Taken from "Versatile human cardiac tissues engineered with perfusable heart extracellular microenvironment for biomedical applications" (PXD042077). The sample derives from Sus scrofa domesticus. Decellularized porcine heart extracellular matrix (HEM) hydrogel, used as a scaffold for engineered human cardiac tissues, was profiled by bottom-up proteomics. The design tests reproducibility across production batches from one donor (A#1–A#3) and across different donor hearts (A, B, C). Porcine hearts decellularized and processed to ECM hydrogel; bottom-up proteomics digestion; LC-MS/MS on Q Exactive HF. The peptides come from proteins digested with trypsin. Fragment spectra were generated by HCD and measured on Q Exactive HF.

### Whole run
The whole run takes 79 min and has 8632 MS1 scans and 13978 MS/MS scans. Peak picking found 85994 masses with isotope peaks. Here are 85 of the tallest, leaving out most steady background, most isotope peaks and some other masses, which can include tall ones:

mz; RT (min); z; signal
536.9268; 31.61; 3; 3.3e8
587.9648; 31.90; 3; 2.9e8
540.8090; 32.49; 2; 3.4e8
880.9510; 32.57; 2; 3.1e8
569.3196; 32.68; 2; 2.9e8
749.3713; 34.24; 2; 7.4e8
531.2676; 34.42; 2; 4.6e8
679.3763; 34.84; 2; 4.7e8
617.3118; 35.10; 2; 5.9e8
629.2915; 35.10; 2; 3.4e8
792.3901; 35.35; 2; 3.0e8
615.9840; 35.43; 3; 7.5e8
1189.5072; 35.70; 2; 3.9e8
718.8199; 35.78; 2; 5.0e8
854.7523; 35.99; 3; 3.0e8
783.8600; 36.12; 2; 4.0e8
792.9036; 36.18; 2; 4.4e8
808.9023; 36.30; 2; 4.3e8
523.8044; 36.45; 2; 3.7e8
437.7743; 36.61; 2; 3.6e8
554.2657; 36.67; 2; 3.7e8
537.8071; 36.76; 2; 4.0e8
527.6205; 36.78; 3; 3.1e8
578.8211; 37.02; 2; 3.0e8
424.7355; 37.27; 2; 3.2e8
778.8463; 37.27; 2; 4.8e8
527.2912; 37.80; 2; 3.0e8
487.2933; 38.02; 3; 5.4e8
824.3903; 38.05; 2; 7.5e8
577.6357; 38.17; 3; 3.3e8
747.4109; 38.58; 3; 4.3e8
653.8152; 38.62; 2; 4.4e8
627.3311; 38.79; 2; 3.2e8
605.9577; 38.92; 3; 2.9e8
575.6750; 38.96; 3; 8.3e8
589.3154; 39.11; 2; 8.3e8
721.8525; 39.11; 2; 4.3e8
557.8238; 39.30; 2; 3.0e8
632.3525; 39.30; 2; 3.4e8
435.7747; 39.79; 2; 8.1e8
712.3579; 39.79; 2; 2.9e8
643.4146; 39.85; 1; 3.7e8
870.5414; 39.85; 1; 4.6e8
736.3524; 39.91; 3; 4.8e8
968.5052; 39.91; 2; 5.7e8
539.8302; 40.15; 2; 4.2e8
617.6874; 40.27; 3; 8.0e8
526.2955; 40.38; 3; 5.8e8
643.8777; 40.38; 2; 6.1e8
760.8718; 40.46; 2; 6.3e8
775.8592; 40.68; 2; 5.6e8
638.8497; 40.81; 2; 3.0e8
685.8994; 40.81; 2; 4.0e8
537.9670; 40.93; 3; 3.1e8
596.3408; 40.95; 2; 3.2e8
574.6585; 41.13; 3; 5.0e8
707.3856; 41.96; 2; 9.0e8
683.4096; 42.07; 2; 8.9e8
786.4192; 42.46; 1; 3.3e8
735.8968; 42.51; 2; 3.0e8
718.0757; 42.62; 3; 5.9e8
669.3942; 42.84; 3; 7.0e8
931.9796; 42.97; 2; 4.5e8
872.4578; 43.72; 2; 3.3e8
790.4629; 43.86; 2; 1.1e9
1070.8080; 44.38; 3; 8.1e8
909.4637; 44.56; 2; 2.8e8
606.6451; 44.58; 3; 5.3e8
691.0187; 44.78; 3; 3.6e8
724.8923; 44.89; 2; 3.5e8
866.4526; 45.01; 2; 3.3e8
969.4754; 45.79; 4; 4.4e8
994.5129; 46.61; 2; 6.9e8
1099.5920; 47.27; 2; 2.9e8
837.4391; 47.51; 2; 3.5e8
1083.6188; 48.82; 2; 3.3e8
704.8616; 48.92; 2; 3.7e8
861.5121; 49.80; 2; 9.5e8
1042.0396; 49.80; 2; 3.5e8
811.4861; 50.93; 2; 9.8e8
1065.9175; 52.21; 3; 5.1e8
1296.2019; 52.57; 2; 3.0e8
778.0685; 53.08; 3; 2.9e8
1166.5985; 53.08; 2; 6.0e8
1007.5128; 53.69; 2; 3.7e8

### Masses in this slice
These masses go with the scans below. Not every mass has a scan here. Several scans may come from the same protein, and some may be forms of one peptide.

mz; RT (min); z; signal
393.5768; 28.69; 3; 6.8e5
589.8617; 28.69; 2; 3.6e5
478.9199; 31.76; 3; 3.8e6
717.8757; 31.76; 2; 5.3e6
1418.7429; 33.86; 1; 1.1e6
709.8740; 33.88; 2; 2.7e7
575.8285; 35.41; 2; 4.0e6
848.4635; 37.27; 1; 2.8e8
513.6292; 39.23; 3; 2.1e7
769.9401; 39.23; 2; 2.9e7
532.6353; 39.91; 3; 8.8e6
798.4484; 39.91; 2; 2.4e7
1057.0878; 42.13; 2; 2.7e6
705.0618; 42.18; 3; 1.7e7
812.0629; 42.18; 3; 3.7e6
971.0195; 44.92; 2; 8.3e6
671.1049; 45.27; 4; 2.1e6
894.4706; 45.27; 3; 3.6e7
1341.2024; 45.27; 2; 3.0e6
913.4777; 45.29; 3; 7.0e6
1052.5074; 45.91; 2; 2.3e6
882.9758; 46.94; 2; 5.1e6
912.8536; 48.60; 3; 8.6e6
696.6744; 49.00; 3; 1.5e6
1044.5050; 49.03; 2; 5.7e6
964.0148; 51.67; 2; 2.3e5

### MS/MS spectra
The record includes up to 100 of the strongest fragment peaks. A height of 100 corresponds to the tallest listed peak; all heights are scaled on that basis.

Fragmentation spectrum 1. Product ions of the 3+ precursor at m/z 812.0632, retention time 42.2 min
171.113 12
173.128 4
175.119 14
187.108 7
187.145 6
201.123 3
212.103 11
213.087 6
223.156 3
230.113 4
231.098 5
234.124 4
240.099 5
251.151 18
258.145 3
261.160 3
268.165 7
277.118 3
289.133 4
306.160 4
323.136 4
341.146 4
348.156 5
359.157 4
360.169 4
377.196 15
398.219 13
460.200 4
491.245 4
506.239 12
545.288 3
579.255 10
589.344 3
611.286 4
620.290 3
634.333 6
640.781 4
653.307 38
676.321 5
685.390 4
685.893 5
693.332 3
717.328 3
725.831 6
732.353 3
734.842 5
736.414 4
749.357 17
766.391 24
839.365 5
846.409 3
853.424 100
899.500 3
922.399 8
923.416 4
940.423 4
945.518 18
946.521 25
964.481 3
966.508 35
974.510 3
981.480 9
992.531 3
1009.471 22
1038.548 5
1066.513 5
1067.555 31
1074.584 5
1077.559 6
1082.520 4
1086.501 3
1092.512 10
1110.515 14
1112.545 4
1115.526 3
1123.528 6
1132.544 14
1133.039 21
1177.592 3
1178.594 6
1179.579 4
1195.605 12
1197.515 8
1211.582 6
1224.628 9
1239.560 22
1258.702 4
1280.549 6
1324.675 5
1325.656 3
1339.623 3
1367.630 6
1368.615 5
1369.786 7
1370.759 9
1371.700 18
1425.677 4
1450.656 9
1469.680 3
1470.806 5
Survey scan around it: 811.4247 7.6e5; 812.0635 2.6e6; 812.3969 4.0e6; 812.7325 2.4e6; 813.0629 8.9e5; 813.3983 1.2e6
Putative IDs:
  AVSGYRDPYTEQTISLFEAMR - 99%
Fragment ions: 171.113 = b2, 173.128 = int IS-CO, 175.119 = y1, 187.108 = int VS, 201.123 = int IS, 212.103 = int QT-H2O, 213.087 = int DP, 230.113 = int QT, 231.098 = int TE, 258.145 = b3, 261.160 = int LF, 277.118 = int FE, 289.133 = y2-NH3, 306.160 = y2, 341.146 = int TEQ-H2O, 348.156 = int FEA, 359.157 = int TEQ, 360.169 = y3-NH3, 377.196 = y3, 460.200 = int TEQT, 506.239 = y4, 611.286 = b11-H2O^2, 620.290 = b11^2, 634.333 = b6, 653.307 = y5, 725.831 = b13-H2O^2, 734.842 = b13^2, 749.357 = b7, 766.391 = y6, 846.409 = b8, 853.424 = y7, 966.508 = y8, 981.480 = a9, 1009.471 = b9, 1067.555 = y9, 1082.520 = a10, 1092.512 = b10-H2O, 1110.515 = b10, 1123.528 = y19-H2O^2, 1132.544 = y19^2, 1133.039 = y19^2+i, 1177.592 = y10-H2O, 1178.594 = y10-NH3, 1195.605 = y10, 1239.560 = b11, 1339.623 = a12, 1367.630 = b12, 1450.656 = b13-H2O

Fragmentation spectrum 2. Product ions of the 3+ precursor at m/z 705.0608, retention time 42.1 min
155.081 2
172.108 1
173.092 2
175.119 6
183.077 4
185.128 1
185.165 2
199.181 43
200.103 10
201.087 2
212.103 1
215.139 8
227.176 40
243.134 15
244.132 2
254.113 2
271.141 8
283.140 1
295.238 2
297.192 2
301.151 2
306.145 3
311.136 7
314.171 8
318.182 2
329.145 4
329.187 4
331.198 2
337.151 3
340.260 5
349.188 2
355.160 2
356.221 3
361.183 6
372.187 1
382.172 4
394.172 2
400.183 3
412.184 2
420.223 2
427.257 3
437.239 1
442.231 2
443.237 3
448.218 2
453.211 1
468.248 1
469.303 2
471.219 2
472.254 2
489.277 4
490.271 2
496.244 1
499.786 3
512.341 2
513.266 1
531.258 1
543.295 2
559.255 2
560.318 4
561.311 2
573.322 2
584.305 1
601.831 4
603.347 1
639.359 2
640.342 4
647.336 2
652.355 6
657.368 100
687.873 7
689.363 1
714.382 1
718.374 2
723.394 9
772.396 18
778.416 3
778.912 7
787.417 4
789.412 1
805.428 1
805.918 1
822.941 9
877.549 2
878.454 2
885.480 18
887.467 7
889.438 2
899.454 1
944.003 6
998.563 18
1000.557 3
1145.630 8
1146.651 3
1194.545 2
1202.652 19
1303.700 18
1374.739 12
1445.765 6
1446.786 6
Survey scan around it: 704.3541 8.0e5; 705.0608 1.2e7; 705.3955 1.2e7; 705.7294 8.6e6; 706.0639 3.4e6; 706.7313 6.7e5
Putative IDs:
  LLLEAQAATGFLLDPAKGER - 99%
Fragment ions: 155.081 = int AT-H2O, 172.108 = int AQ-CO, 173.092 = int AT, 175.119 = y1, 183.077 = int EA-H2O, 199.181 = a2, 200.103 = int AQ, 201.087 = int EA, 215.139 = int LE-CO, 227.176 = b2, 243.134 = int LE, 244.132 = int AAT, 271.141 = int AQA, 297.192 = int PAK, 301.151 = int AATG, 306.145 = int TGF, 311.136 = int EAQ-H2O, 314.171 = int LEA, 318.182 = int GFL, 329.145 = int EAQ, 329.187 = y6^2, 340.260 = b3, 356.221 = int LLE, 361.183 = y3, 372.187 = int QAAT, 400.183 = int EAQA, 427.257 = int LLEA, 442.231 = int LEAQ, 469.303 = b4, 472.254 = y4-NH3, 489.277 = y4, 499.786 = y9^2, 543.295 = y5-NH3, 560.318 = y5, 573.322 = y10^2, 601.831 = y11^2, 639.359 = y6-H2O, 640.342 = y6-NH3, 652.355 = y12^2, 657.368 = y6, 687.873 = y13^2, 714.382 = y14-H2O^2, 723.394 = y14^2, 772.396 = y7, 778.416 = y15-H2O^2, 778.912 = y15-NH3^2, 787.417 = y15^2, 822.941 = y16^2, 878.454 = y17-H2O^2, 885.480 = y8, 887.467 = y17^2, 944.003 = y18^2, 998.563 = y9, 1145.630 = y10, 1202.652 = y11, 1303.700 = y12, 1374.739 = y13, 1445.765 = y14

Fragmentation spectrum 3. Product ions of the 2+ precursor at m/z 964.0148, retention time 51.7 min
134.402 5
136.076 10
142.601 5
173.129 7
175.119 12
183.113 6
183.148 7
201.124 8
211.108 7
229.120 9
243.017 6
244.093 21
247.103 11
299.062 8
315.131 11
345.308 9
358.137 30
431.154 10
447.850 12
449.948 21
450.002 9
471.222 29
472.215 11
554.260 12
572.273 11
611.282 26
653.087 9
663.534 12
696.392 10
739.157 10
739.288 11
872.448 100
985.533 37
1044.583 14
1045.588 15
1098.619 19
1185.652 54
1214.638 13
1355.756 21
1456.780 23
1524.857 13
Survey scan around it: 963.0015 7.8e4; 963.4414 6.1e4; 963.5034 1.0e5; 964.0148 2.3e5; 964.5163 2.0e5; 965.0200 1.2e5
Putative IDs:
  (carb)-ADQLTGLSLLPLSEEAAR - 35%
Fragment ions: 173.129 = int LS-CO, 175.119 = y1, 183.113 = int LS-H2O, 201.124 = int LS, 244.093 = int DQ, 358.137 = b3, 471.222 = b4, 554.260 = b5-H2O, 572.273 = b5, 611.282 = b6-H2O, 872.448 = y8, 985.533 = y9, 1098.619 = y10, 1185.652 = y11, 1355.756 = y13

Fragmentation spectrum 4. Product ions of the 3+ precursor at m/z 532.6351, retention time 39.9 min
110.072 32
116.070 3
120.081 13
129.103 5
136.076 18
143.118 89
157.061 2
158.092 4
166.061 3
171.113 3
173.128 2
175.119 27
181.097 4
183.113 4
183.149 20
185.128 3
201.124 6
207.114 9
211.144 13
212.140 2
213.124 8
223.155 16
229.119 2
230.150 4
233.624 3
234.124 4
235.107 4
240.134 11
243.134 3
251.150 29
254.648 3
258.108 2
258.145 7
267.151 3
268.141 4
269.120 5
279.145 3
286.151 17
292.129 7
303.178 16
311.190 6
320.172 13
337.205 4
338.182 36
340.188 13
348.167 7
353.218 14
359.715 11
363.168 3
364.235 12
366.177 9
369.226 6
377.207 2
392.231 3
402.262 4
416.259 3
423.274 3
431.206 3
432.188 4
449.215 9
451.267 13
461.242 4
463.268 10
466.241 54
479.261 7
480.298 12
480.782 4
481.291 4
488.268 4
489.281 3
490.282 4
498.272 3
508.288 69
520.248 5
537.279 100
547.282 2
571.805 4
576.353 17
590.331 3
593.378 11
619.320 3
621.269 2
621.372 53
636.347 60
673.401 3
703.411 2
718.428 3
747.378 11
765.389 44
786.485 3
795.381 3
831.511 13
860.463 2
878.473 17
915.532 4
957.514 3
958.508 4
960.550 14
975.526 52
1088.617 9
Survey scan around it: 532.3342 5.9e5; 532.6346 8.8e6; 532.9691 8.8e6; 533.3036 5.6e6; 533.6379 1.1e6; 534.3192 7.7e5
Putative IDs:
  (cam)-LSIHLPLEVAYQR - 85%
Fragment ions: 110.072 = immonium H, 136.076 = immonium Y, 143.118 = a1, 158.092 = y1-NH3, 171.113 = b1, 173.128 = int SI-CO, 175.119 = y1, 183.113 = int SI-H2O, 183.149 = int LP-CO, 201.124 = int SI, 207.114 = int AY-CO, 211.144 = int LP, 223.155 = int IH-CO, 229.119 = int EV, 230.150 = a2, 233.624 = y3^2, 235.107 = int AY, 240.134 = b2-H2O, 243.134 = int LE, 251.150 = int IH, 254.648 = b4^2, 258.145 = b2, 286.151 = y2-NH3, 292.129 = int YQ, 303.178 = y2, 311.190 = b5^2, 320.172 = int SIH-H2O, 338.182 = int SIH, 340.188 = int PLE, 353.218 = b3-H2O, 359.715 = b6^2, 363.168 = int AYQ, 364.235 = int IHL, 416.259 = b7^2, 449.215 = y3-NH3, 451.267 = int SIHL, 466.241 = y3, 479.261 = y8-H2O^2, 480.782 = b8^2, 488.268 = y8^2, 490.282 = b4-H2O, 508.288 = b4, 520.248 = y4-NH3, 537.279 = y4, 593.378 = a5, 619.320 = y5-NH3, 621.372 = b5, 636.347 = y5, 718.428 = b6, 747.378 = y6-H2O, 765.389 = y6, 831.511 = b7, 860.463 = y7-H2O, 878.473 = y7, 957.514 = y8-H2O, 958.508 = y8-NH3, 960.550 = b8, 975.526 = y8, 1088.617 = y9

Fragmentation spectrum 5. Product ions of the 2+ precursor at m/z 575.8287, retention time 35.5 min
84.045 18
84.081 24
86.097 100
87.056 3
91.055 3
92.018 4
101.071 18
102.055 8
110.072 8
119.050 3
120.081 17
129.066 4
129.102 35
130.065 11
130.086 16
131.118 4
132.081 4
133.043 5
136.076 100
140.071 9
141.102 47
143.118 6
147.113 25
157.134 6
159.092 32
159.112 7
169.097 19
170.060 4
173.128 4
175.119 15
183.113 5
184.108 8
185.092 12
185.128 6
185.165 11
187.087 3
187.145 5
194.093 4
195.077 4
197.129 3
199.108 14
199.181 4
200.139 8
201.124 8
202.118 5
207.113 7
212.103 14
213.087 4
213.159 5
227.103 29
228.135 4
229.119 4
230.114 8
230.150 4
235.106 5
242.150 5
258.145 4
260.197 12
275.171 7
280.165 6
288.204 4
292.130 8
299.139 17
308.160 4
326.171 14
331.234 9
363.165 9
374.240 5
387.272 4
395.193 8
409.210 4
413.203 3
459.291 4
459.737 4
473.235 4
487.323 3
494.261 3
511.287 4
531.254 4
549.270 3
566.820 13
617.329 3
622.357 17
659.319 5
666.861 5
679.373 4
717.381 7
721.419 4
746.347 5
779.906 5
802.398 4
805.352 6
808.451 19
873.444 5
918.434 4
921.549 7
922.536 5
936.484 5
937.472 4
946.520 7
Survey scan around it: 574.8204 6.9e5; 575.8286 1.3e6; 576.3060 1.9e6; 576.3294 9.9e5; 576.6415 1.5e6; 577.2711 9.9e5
Putative IDs:
  QTLSVYQALK - 99%
Fragment ions: 84.045 = immonium Q-NH3, 84.081 = immonium K-NH3, 86.097 = immonium L/I, 101.071 = a1, 129.102 = y1-H2O, 130.086 = y1-NH3, 136.076 = immonium Y, 147.113 = y1, 202.118 = a2, 212.103 = b2-H2O, 213.087 = b2-NH3, 230.114 = b2, 260.197 = y2, 326.171 = b3-NH3, 331.234 = y3, 363.165 = int YQA, 413.203 = b4-NH3, 459.291 = y4, 511.287 = b5-H2O, 566.820 = p-H2O^2, 622.357 = y5, 721.419 = y6, 802.398 = b7-H2O, 808.451 = y7, 873.444 = b8-H2O, 921.549 = y8

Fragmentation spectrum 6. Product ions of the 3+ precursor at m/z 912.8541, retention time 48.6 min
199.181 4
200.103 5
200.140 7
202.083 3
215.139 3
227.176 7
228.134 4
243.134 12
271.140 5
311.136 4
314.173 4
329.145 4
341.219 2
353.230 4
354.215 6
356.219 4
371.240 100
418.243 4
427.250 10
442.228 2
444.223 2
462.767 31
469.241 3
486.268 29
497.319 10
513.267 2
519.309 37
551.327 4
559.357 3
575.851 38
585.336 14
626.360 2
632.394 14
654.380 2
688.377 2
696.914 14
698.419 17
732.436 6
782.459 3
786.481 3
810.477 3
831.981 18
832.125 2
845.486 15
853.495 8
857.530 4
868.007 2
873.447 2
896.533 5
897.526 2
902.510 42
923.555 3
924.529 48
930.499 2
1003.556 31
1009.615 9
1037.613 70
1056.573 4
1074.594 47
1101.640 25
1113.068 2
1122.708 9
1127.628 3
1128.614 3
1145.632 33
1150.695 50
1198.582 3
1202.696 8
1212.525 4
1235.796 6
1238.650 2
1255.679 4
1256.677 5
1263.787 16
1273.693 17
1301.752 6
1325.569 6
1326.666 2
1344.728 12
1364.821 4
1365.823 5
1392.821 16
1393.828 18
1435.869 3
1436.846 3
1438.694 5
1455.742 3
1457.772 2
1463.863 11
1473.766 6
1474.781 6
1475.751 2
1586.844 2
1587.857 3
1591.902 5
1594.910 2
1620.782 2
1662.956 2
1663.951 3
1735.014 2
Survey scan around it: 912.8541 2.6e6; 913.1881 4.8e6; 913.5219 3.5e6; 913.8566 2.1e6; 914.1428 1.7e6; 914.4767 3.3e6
Putative IDs:
  (cam)-GLLRPSTAALLLEAQAATGFLVDPVR - 55%
Fragment ions: 199.181 = int LL-CO, 200.103 = int AQ, 200.140 = a2, 215.139 = int LE-CO, 227.176 = int LL, 228.134 = b2, 243.134 = int LE, 271.140 = int AQA, 311.136 = int EAQ-H2O, 314.173 = int LEA, 329.145 = int EAQ, 341.219 = b3, 353.230 = y3-H2O, 354.215 = y3-NH3, 356.219 = int LLE, 371.240 = y3, 418.243 = b8-H2O^2, 427.250 = b8^2, 442.228 = int LEAQ, 462.767 = b9^2, 469.241 = y4-NH3, 486.268 = y4, 497.319 = b4, 519.309 = b10^2, 575.851 = b11^2, 585.336 = y5, 632.394 = b12^2, 696.914 = b13^2, 698.419 = y6, 732.436 = b14^2, 782.459 = b7, 831.981 = b16^2, 845.486 = y7, 853.495 = b8, 896.533 = a9, 902.510 = y8, 924.529 = b9, 1003.556 = y9, 1009.615 = a10, 1037.613 = b10, 1074.594 = y10, 1127.628 = y11-H2O, 1128.614 = y11-NH3, 1145.632 = y11, 1150.695 = b11, 1255.679 = y12-H2O, 1256.677 = y12-H2O+i, 1263.787 = b12, 1273.693 = y12, 1344.728 = y13, 1364.821 = a13, 1365.823 = a13+i, 1392.821 = b13, 1393.828 = b13+i, 1435.869 = a14, 1463.863 = b14, 1473.766 = y14, 1474.781 = y14+i, 1586.844 = y15, 1587.857 = y15+i, 1662.956 = b16, 1663.951 = b16+i

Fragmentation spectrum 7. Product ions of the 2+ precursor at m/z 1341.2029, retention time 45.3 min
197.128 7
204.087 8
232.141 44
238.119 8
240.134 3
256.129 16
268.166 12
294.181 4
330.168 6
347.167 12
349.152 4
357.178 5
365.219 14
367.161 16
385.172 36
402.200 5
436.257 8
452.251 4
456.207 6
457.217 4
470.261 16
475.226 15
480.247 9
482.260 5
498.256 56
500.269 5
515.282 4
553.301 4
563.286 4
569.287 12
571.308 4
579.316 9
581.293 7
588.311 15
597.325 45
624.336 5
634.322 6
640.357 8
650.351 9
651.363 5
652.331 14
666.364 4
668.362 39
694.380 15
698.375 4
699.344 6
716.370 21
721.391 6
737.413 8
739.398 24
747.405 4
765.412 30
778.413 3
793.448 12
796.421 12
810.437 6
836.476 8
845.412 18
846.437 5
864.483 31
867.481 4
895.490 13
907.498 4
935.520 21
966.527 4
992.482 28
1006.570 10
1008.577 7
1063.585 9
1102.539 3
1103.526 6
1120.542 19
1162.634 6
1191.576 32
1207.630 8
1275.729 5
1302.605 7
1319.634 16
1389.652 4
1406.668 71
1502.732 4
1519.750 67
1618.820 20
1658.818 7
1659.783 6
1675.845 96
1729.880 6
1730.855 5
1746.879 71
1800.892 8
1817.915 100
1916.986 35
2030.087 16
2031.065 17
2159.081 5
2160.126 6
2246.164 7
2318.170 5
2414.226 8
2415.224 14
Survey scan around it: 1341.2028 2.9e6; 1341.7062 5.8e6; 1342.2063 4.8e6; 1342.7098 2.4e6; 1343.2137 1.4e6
Putative IDs:
  APVPASELVAAGVLSQAQFEQLQDGR - 99%
Fragment ions: 197.128 = int PV, 232.141 = y2, 238.119 = int PAS-H2O, 256.129 = int PAS, 268.166 = b3, 294.181 = int PVP, 330.168 = int SEL, 347.167 = y3, 357.178 = int LQD, 365.219 = b4, 385.172 = int PASE, 436.257 = b5, 452.251 = int PVPAS, 457.217 = y4-H2O, 475.226 = y4, 498.256 = int PASEL, 581.293 = int PVPASE, 588.311 = y5, 597.325 = int PASELV, 624.336 = a7, 634.322 = b7-H2O, 652.331 = b7, 699.344 = y6-NH3, 716.370 = y6, 747.405 = b8-H2O, 765.412 = b8, 845.412 = y7, 864.483 = b9, 935.520 = b10, 992.482 = y8, 1063.585 = b12, 1102.539 = y9-H2O, 1120.542 = y9, 1191.576 = y10, 1207.630 = y23^2, 1275.729 = b14, 1302.605 = y11-NH3, 1319.634 = y11, 1389.652 = y12-NH3, 1406.668 = y12, 1502.732 = y13-NH3, 1519.750 = y13, 1618.820 = y14, 1658.818 = y15-NH3, 1675.845 = y15, 1746.879 = y16, 1800.892 = y17-NH3, 1817.915 = y17, 1916.986 = y18, 2030.087 = y19, 2414.226 = y23, 2415.224 = y23+i

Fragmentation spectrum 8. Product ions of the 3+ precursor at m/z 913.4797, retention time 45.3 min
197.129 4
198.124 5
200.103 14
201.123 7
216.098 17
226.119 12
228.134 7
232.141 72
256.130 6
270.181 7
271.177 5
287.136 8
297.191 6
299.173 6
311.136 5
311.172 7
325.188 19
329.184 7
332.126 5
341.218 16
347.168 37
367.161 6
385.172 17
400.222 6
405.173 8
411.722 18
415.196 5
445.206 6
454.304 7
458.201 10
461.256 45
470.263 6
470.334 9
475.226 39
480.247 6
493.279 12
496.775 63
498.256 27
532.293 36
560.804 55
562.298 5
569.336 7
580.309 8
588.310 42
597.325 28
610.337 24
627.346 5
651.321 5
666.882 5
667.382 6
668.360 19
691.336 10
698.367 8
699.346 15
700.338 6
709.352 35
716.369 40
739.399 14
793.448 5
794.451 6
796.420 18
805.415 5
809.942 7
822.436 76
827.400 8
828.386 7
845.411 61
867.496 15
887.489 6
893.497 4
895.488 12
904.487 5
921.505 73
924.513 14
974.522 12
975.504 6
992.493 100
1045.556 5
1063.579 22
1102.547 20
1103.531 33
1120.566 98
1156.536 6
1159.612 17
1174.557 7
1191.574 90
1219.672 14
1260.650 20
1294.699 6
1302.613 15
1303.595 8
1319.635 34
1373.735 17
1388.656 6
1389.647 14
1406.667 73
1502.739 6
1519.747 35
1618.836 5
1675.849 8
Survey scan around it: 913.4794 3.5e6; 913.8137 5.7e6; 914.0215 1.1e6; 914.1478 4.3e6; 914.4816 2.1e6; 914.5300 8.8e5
Putative IDs: unidentified

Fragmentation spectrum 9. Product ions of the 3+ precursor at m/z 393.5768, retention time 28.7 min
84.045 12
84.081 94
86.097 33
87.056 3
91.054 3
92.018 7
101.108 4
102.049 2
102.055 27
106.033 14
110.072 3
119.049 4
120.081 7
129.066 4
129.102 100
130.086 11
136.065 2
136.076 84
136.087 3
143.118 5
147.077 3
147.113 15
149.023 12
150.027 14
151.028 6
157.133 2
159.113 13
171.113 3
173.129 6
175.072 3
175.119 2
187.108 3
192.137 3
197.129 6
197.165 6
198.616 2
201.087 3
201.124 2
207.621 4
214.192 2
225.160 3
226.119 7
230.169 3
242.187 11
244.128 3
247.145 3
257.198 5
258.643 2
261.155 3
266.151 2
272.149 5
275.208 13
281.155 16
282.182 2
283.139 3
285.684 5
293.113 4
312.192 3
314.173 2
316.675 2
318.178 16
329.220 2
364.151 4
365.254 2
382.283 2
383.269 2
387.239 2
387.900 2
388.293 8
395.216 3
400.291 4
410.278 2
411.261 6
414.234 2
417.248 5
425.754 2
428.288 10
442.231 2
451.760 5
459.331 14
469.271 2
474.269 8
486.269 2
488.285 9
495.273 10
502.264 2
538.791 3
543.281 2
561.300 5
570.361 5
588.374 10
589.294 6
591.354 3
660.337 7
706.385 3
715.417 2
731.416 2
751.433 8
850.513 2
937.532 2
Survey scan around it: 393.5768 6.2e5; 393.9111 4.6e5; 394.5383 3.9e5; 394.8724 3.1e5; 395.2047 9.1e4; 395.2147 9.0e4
Putative IDs:
  KLSVYEALKK - 99%
Fragment ions: 84.045 = immonium E-H2O, 84.081 = immonium K-NH3, 86.097 = immonium L/I, 101.108 = a1, 102.055 = immonium E, 129.102 = y1-H2O, 130.086 = y1-NH3, 136.076 = immonium Y, 147.113 = y1, 214.192 = a2, 225.160 = b2-NH3, 230.169 = y4^2, 242.187 = b2, 257.198 = y2-H2O, 275.208 = y2, 285.684 = y5-H2O^2, 312.192 = b3-NH3, 314.173 = int EAL, 329.220 = b3, 364.151 = int YEA, 387.900 = p-NH3^3, 388.293 = y3, 400.291 = a4, 410.278 = b4-H2O, 411.261 = b4-NH3, 417.248 = y7-NH3^2, 425.754 = y7^2, 428.288 = b4, 459.331 = y4, 469.271 = y8^2, 570.361 = y5-H2O, 588.374 = y5, 591.354 = b5, 751.433 = y6, 850.513 = y7, 937.532 = y8

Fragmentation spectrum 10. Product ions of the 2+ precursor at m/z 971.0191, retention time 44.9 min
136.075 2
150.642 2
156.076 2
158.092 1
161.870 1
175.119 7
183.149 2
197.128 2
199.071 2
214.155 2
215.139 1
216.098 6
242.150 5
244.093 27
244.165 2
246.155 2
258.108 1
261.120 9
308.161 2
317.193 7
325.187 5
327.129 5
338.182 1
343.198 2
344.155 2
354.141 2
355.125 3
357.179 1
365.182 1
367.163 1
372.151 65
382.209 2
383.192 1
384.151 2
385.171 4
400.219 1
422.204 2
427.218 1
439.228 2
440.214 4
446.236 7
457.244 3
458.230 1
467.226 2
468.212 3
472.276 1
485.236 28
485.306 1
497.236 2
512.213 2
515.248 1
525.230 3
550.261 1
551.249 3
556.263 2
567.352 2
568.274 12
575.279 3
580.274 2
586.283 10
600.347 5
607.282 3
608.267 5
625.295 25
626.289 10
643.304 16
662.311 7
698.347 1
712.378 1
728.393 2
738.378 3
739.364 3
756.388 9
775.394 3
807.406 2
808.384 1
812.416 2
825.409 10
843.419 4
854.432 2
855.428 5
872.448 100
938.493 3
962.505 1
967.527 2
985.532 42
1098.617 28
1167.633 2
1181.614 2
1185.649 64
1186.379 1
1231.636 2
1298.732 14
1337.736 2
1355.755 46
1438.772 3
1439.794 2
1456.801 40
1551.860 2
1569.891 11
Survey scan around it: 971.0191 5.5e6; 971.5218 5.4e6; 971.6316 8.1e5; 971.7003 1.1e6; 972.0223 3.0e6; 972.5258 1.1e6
Putative IDs:
  (cam)-ADQLTGLSLLPLSEEAAR - 65%
  AD(cam)QLTGLSLLPLSEEAAR - 5%
The site of the modification is ambiguous.
Fragment ions under the best match: 158.092 = y1-NH3, 175.119 = y1, 197.128 = int LT-H2O, 214.155 = int QL-CO, 215.139 = int LT, 216.098 = a2, 242.150 = int QL, 244.093 = b2, 246.155 = y2, 317.193 = y3, 325.187 = int QLT-H2O, 343.198 = int QLT, 344.155 = a3, 354.141 = b3-H2O, 355.125 = b3-NH3, 357.179 = int DQL, 372.151 = b3, 400.219 = int QLTG, 427.218 = int PLSE, 446.236 = y4, 457.244 = a4, 467.226 = b4-H2O, 468.212 = b4-NH3, 485.236 = b4, 556.263 = int PLSEE, 568.274 = b5-H2O, 575.279 = y5, 586.283 = b5, 625.295 = b6-H2O, 643.304 = b6, 662.311 = y6, 728.393 = a7, 738.378 = b7-H2O, 739.364 = b7-NH3, 756.388 = b7, 775.394 = y7, 825.409 = b8-H2O, 843.419 = b8, 854.432 = y8-H2O, 855.428 = y8-NH3, 872.448 = y8, 938.493 = b9-H2O, 962.505 = p-NH3^2, 967.527 = y9-H2O, 985.532 = y9, 1098.617 = y10, 1167.633 = y11-H2O, 1185.649 = y11, 1298.732 = y12, 1337.736 = y13-H2O, 1355.755 = y13, 1456.801 = y14, 1569.891 = y15

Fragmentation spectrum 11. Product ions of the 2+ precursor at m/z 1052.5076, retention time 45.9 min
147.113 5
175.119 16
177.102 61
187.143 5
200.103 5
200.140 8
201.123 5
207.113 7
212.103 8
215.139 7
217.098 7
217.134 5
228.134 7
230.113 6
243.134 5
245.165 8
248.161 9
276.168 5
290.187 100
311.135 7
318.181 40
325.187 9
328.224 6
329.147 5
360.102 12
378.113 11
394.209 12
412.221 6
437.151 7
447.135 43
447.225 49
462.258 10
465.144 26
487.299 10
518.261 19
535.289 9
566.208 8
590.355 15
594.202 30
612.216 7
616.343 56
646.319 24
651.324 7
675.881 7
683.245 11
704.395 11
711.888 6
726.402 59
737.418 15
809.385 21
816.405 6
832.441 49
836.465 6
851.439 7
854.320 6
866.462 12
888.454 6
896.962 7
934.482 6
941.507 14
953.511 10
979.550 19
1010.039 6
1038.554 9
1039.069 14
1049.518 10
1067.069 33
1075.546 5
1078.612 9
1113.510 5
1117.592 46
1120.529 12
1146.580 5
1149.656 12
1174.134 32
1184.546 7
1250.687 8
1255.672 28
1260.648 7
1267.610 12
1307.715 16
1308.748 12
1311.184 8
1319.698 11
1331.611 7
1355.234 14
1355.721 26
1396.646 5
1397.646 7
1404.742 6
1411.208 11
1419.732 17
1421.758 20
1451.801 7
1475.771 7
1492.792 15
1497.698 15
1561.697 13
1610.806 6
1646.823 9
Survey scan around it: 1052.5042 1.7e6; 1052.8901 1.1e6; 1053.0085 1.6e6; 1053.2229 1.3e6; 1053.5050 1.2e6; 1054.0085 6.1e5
Putative IDs:
  AGTLSITEFADM(ox)LSGSAGGFR - 90%
Fragment ions: 175.119 = y1, 212.103 = b3-H2O, 230.113 = b3, 325.187 = b4-H2O, 412.221 = b5-H2O, 651.324 = y7, 851.439 = y9, 934.482 = y10-CH4SO, 1113.510 = y11, 1184.546 = y12, 1267.610 = y13-CH4SO, 1331.611 = y13, 1396.646 = y14-CH4SO, 1397.646 = y14-CH4SO+i, 1497.698 = y15-CH4SO, 1561.697 = y15

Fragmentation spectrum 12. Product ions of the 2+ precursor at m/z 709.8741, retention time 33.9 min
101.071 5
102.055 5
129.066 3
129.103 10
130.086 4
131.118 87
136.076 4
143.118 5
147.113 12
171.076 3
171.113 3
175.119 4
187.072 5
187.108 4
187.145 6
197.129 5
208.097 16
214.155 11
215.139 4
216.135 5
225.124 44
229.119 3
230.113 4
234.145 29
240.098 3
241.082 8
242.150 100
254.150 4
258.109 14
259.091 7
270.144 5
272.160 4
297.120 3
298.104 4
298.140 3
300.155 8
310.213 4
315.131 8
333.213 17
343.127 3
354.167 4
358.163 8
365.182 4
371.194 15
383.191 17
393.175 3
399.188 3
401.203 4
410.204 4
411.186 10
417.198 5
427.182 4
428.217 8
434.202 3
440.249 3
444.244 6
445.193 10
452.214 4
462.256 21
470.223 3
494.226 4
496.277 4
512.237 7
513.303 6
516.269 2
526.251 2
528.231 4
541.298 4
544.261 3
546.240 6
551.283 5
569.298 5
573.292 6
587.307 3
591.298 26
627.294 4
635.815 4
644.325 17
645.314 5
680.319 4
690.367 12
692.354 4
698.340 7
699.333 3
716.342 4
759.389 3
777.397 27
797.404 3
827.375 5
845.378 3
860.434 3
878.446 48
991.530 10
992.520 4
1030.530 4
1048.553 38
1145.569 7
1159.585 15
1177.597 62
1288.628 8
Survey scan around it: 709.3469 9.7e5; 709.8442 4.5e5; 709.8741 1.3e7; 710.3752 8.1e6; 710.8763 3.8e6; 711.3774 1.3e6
Putative IDs:
  LQEGLTSVEEVSK - 99%
Fragment ions: 101.071 = immonium Q, 102.055 = immonium E, 129.103 = y1-H2O, 130.086 = y1-NH3, 143.118 = int GL-CO, 147.113 = y1, 171.113 = int GL, 187.072 = int EG, 187.108 = int SV, 187.145 = int LT-CO, 197.129 = int LT-H2O, 214.155 = a2, 215.139 = int LT, 216.135 = y2-H2O, 225.124 = b2-NH3, 229.119 = int VE, 230.113 = int QE-CO, 234.145 = y2, 240.098 = int QE-H2O, 241.082 = int EE-H2O, 242.150 = b2, 254.150 = int GLT-H2O, 258.109 = int QE, 259.091 = int EE, 272.160 = int GLT, 297.120 = int QEG-H2O, 300.155 = int EGL, 315.131 = int QEG, 333.213 = y3, 354.167 = b3-NH3, 358.163 = int VEE, 371.194 = b3, 401.203 = int EGLT, 410.204 = b4-H2O, 411.186 = b4-NH3, 417.198 = int TSVE, 428.217 = b4, 444.244 = y4-H2O, 445.193 = int SVEE, 462.256 = y4, 513.303 = a5, 516.269 = y10-NH3^2, 541.298 = b5, 573.292 = y5-H2O, 591.298 = y5, 644.325 = y12-H2O^2, 690.367 = y6, 759.389 = y7-H2O, 777.397 = y7, 860.434 = y8-H2O, 878.446 = y8, 991.530 = y9, 1048.553 = y10, 1159.585 = y11-H2O, 1177.597 = y11, 1288.628 = y12-NH3

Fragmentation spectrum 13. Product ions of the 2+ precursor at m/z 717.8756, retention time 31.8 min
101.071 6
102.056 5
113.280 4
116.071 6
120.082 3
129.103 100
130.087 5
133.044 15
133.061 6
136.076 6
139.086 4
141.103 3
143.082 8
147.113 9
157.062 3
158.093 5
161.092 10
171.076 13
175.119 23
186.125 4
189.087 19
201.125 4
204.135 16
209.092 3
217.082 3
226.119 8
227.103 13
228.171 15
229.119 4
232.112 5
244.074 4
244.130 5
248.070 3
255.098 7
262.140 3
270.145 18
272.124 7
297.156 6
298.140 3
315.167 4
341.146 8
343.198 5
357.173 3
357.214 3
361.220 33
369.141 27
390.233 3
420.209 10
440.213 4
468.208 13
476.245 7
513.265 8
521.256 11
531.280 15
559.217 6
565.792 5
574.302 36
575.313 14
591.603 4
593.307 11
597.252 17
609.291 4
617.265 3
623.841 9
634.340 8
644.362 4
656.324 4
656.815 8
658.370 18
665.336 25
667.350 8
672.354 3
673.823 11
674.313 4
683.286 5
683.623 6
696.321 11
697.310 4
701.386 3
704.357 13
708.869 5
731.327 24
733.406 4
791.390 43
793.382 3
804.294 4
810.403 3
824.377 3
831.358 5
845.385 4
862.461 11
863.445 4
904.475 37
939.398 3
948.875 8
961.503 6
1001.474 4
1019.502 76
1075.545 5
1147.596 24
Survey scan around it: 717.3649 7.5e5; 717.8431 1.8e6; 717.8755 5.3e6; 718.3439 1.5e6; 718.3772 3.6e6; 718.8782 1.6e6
Putative IDs:
  TSVKDLSEVDSVR - 99%
Fragment ions: 102.056 = immonium E, 158.093 = y1-NH3, 161.092 = a2, 171.076 = b2-H2O, 175.119 = y1, 189.087 = b2, 201.125 = int LS, 217.082 = int SE, 228.171 = int VK, 229.119 = int DL, 244.130 = int KD, 270.145 = b3-H2O, 343.198 = int VKD, 357.214 = int KDL, 361.220 = y3, 476.245 = y4, 513.265 = b5-H2O, 531.280 = b5, 565.792 = y10-NH3^2, 574.302 = y10^2, 575.313 = y5, 623.841 = y11^2, 644.362 = b6, 667.350 = y12^2, 704.357 = y6, 708.869 = p-H2O^2, 791.390 = y7, 904.475 = y8, 1019.502 = y9, 1147.596 = y10

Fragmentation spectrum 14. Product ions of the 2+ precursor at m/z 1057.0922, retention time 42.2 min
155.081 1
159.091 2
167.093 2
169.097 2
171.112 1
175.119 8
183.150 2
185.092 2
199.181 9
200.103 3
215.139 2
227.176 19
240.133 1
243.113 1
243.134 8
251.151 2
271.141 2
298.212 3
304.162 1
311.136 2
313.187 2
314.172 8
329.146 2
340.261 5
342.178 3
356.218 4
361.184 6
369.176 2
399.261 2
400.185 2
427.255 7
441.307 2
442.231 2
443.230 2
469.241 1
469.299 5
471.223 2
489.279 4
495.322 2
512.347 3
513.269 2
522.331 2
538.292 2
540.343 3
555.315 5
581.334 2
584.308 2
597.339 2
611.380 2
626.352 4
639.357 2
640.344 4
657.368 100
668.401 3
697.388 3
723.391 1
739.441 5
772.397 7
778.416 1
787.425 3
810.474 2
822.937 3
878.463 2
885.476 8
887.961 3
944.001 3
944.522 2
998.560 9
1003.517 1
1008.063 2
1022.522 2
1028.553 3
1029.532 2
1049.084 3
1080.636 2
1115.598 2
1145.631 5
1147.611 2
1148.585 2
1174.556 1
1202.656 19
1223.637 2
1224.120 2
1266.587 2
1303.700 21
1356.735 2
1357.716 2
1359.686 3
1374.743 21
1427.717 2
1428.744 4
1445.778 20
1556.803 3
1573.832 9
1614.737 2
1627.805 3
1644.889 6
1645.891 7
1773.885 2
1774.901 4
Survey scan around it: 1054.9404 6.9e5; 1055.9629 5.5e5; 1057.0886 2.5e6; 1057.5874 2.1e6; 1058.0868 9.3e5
The same neutral mass as scan 2, in a different charge state and at about the same time. The peaks in common include that scan's y11, y12, y13, y14, y14^2, y15^2, y16^2 and y18^2.
Putative IDs:
  LLLEAQAATGFLLDPAKGER - 99%
Fragment ions: 169.097 = int PA, 175.119 = y1, 199.181 = a2, 200.103 = int AQ, 215.139 = int LE-CO, 227.176 = b2, 243.134 = int LE, 271.141 = int AQA, 304.162 = y2, 311.136 = int EAQ-H2O, 314.172 = int LEA, 329.146 = int EAQ, 340.261 = b3, 342.178 = int AQAA, 356.218 = int LLE, 361.184 = y3, 400.185 = int EAQA, 427.255 = int LLEA, 441.307 = a4, 442.231 = int LEAQ, 469.299 = b4, 489.279 = y4, 512.347 = a5, 522.331 = b5-H2O, 540.343 = b5, 639.357 = y6-H2O, 640.344 = y6-NH3, 657.368 = y6, 668.401 = b6, 723.391 = y14^2, 739.441 = b7, 772.397 = y7, 778.416 = y15-H2O^2, 787.425 = y15^2, 810.474 = b8, 822.937 = y16^2, 878.463 = y17-H2O^2, 885.476 = y8, 944.001 = y18^2, 998.560 = y9, 1115.598 = b11, 1145.631 = y10, 1202.656 = y11, 1303.700 = y12, 1356.735 = y13-H2O, 1357.716 = y13-NH3, 1374.743 = y13, 1428.744 = y14-NH3, 1445.778 = y14, 1556.803 = y15-NH3, 1573.832 = y15, 1644.889 = y16, 1645.891 = y16+i

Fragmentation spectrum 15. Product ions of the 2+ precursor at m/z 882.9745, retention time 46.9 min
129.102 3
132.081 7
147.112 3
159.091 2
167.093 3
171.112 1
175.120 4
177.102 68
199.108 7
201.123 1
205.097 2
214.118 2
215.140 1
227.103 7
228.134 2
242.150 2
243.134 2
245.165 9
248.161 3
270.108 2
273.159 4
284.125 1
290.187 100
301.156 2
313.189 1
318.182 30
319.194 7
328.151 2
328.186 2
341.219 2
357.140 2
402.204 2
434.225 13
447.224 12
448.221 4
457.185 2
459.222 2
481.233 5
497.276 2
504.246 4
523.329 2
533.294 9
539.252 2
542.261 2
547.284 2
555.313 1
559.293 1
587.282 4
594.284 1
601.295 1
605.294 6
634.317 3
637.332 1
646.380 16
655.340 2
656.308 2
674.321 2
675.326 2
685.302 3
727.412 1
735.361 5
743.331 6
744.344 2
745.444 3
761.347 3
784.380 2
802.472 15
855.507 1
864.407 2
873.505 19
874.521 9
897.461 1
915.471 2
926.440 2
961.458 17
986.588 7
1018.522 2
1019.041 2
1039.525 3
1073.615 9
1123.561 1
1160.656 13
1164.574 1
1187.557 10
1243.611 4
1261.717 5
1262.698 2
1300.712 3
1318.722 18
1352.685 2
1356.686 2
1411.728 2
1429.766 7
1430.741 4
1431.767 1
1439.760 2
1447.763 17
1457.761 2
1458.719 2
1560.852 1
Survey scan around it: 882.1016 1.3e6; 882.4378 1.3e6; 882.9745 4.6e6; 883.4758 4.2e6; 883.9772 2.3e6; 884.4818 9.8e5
Putative IDs:
  (cam)-FLEGTSSIAGVLVDATK - 75%
Fragment ions: 129.102 = y1-H2O, 147.112 = y1, 177.102 = a1, 201.123 = int SI, 205.097 = b1, 215.140 = int LE-CO, 228.134 = int AGV, 242.150 = int IAG, 243.134 = int LE, 248.161 = y2, 290.187 = a2, 318.182 = b2, 319.194 = y3, 328.186 = int LVD, 341.219 = int IAGV, 434.225 = y4, 447.224 = b3, 504.246 = b4, 533.294 = y5, 587.282 = b5-H2O, 605.294 = b5, 646.380 = y6, 674.321 = b6-H2O, 745.444 = y7, 761.347 = b7-H2O, 802.472 = y8, 873.505 = y9, 986.588 = y10, 1073.615 = y11, 1160.656 = y12, 1300.712 = y14-H2O, 1318.722 = y14, 1429.766 = y15-H2O, 1430.741 = y15-NH3, 1447.763 = y15, 1560.852 = y16

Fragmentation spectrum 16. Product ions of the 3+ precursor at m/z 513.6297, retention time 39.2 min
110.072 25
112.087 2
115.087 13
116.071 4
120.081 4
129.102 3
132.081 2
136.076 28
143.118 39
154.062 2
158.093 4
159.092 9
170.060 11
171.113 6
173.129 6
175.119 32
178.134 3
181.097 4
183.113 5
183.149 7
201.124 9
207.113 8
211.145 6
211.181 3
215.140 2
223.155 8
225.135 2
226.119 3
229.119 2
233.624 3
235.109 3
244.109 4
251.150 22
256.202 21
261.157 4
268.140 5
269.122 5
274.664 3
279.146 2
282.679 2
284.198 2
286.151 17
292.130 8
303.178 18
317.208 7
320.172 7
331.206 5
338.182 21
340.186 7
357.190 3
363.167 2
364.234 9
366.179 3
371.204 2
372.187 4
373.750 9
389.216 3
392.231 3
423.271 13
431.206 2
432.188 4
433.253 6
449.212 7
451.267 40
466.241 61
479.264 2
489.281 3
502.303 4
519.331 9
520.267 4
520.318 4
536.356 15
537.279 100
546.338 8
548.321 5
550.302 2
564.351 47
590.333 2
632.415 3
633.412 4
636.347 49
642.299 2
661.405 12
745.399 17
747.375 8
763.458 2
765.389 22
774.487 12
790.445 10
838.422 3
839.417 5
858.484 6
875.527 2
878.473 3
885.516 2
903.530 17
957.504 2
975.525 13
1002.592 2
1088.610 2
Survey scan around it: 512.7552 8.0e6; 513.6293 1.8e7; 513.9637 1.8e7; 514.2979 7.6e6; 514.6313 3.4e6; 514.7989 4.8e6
Compared with scan 4, this peptide measures about 57.02 Da lighter. Shared peaks include scan 4's y3, y3^2, y4, y5, y6, y7, y8 and y9. Shifted by that mass, divided by the ion's charge: scan 4's b2 to 201.124, b4 to 451.267, b5 to 564.351, b5^2 to 282.679, b6 to 661.405.
Putative IDs:
  LSIHLPLEVAYQR - 90%
  LSHILPLEVAYQR - 10%
These differ by one swap of neighbours.
Fragment ions under the best match: 110.072 = immonium H, 112.087 = immonium R-NH3, 136.076 = immonium Y, 143.118 = int VA-CO, 158.093 = y1-NH3, 171.113 = int VA, 173.129 = a2, 175.119 = y1, 183.113 = b2-H2O, 183.149 = int LP-CO, 201.124 = b2, 207.113 = int AY-CO, 211.145 = int LP, 223.155 = int IH-CO, 229.119 = int EV, 233.624 = y3^2, 235.109 = int AY, 251.150 = int IH, 282.679 = b5^2, 286.151 = y2-NH3, 292.130 = int YQ, 303.178 = y2, 320.172 = int SIH-H2O, 331.206 = b6^2, 338.182 = int SIH, 340.186 = int PLE, 363.167 = int AYQ, 364.234 = int IHL, 423.271 = a4, 433.253 = b4-H2O, 449.212 = y3-NH3, 451.267 = b4, 466.241 = y3, 479.264 = y8-H2O^2, 536.356 = a5, 537.279 = y4, 546.338 = b5-H2O, 564.351 = b5, 633.412 = a6, 636.347 = y5, 661.405 = b6, 747.375 = y6-H2O, 765.389 = y6, 774.487 = b7, 878.473 = y7, 885.516 = b8-H2O, 903.530 = b8, 975.525 = y8, 1002.592 = b9, 1088.610 = y9

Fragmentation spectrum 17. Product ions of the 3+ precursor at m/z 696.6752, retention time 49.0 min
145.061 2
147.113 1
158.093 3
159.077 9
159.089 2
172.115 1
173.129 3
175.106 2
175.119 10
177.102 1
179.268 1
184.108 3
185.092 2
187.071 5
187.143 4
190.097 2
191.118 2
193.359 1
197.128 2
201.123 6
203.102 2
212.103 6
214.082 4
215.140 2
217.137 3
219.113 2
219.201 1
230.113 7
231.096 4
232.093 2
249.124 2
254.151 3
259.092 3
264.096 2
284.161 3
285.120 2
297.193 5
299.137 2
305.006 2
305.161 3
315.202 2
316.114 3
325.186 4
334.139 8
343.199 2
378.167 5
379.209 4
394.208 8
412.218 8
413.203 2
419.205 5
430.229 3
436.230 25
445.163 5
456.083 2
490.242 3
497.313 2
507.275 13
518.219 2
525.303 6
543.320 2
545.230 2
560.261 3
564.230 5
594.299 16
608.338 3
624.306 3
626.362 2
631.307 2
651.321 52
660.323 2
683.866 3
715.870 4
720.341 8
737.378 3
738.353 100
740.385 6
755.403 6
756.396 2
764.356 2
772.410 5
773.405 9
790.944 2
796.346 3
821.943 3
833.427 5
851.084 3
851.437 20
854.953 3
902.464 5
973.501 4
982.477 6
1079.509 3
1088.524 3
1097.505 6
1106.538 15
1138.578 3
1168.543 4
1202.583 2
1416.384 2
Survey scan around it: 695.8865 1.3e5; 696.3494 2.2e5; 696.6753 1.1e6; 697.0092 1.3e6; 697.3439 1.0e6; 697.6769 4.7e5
Relative to scan 11, this peptide measures about 16.00 Da lighter. The peaks in common include that scan's b3, y1, y7 and y9. Shifted by that mass: that scan's y11 to 1097.505, y12 to 1168.543.
Putative IDs:
  AGTLSITEFADMLSGSAGGFR - 99%
Fragment ions: 145.061 = int SG, 158.093 = y1-NH3, 159.077 = int GT, 173.129 = int LS-CO, 175.119 = y1, 187.071 = int AD, 187.143 = int TL-CO, 191.118 = int FA-CO, 197.128 = int TL-H2O, 201.123 = int LS, 203.102 = int TE-CO, 212.103 = b3-H2O, 214.082 = int SGS-H2O, 215.140 = int TL, 219.113 = int FA, 230.113 = b3, 231.096 = int TE, 232.093 = int SGS, 305.161 = y2-NH3, 315.202 = a4, 325.186 = b4-H2O, 334.139 = int FAD, 343.199 = b4, 378.167 = int TEF, 379.209 = y3, 412.218 = b5-H2O, 419.205 = y4-NH3, 430.229 = b5, 436.230 = y4, 490.242 = y5-NH3, 525.303 = b6-H2O, 543.320 = b6, 594.299 = y6, 651.321 = y7, 720.341 = y8-H2O, 738.353 = y8, 764.356 = y15-H2O^2, 773.405 = b8, 833.427 = y9-H2O, 851.437 = y9, 902.464 = b9-H2O, 973.501 = b10-H2O, 982.477 = y10, 1088.524 = b11-H2O, 1097.505 = y11, 1106.538 = b11, 1168.543 = y12

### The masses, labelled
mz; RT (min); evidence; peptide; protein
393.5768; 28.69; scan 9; KLSVYEALKK; Plectin (A0A480MMV1)
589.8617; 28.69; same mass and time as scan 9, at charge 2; KLSVYEALKK; Plectin (A0A480MMV1)
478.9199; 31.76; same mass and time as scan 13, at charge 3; TSVKDLSEVDSVR; Plectin (A0A480MMV1)
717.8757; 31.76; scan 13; TSVKDLSEVDSVR; Plectin (A0A480MMV1)
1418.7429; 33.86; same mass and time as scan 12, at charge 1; LQEGLTSVEEVSK; Plectin (A0A480MMV1)
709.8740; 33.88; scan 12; LQEGLTSVEEVSK; Plectin (A0A480MMV1)
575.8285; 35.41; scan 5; QTLSVYQALK; Plectin (A0A480MMV1)
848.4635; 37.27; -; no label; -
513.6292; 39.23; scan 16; LSIHLPLEVAYQR; Plectin (A0A480MMV1)
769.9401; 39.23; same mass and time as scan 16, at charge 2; LSIHLPLEVAYQR; Plectin (A0A480MMV1)
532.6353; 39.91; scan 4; (cam)-LSIHLPLEVAYQR; Plectin (A0A480MMV1)
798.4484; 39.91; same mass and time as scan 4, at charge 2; (cam)-LSIHLPLEVAYQR; Plectin (A0A480MMV1)
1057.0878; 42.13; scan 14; LLLEAQAATGFLLDPAKGER; Plectin (A0A480MMV1)
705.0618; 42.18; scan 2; LLLEAQAATGFLLDPAKGER; Plectin (A0A480MMV1)
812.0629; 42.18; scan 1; AVSGYRDPYTEQTISLFEAMR; Plectin (A0A480MMV1)
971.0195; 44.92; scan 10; (cam)-ADQLTGLSLLPLSEEAAR (uncertain); Plectin (A0A480MMV1), if the peptide is right
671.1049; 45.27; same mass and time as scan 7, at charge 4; APVPASELVAAGVLSQAQFEQLQDGR; Plectin (A0A480MMV1)
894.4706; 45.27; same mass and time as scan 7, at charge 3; APVPASELVAAGVLSQAQFEQLQDGR; Plectin (A0A480MMV1)
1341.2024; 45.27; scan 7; APVPASELVAAGVLSQAQFEQLQDGR; Plectin (A0A480MMV1)
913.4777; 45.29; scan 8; no label; -
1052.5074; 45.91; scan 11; AGTLSITEFADM(ox)LSGSAGGFR; Plectin (A0A480MMV1)
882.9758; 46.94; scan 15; (cam)-FLEGTSSIAGVLVDATK (uncertain); Plectin (A0A480MMV1), if the peptide is right
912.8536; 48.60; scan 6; (cam)-GLLRPSTAALLLEAQAATGFLVDPVR (uncertain); Plectin (A0A480MMV1), if the peptide is right
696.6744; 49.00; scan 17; AGTLSITEFADMLSGSAGGFR; Plectin (A0A480MMV1)
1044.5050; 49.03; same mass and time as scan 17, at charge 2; AGTLSITEFADMLSGSAGGFR; Plectin (A0A480MMV1)
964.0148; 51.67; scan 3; (carb)-ADQLTGLSLLPLSEEAAR (only a guess); Plectin (A0A480MMV1), if the peptide is right

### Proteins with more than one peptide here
- Scans 1, 2, 4, 5, 7, 9, 11, 12, 13, 14, 16 and 17: 9 peptides of Plectin (A0A480MMV1). These scans cover residues 3048-3057, 3321-3359, 3713-3722, 3733-3752, 3778-3798, 3825-3837, 3922-3934 and 4235-4255 of its 4558 residues. Scans 3, 6, 10 and 15 may belong here too.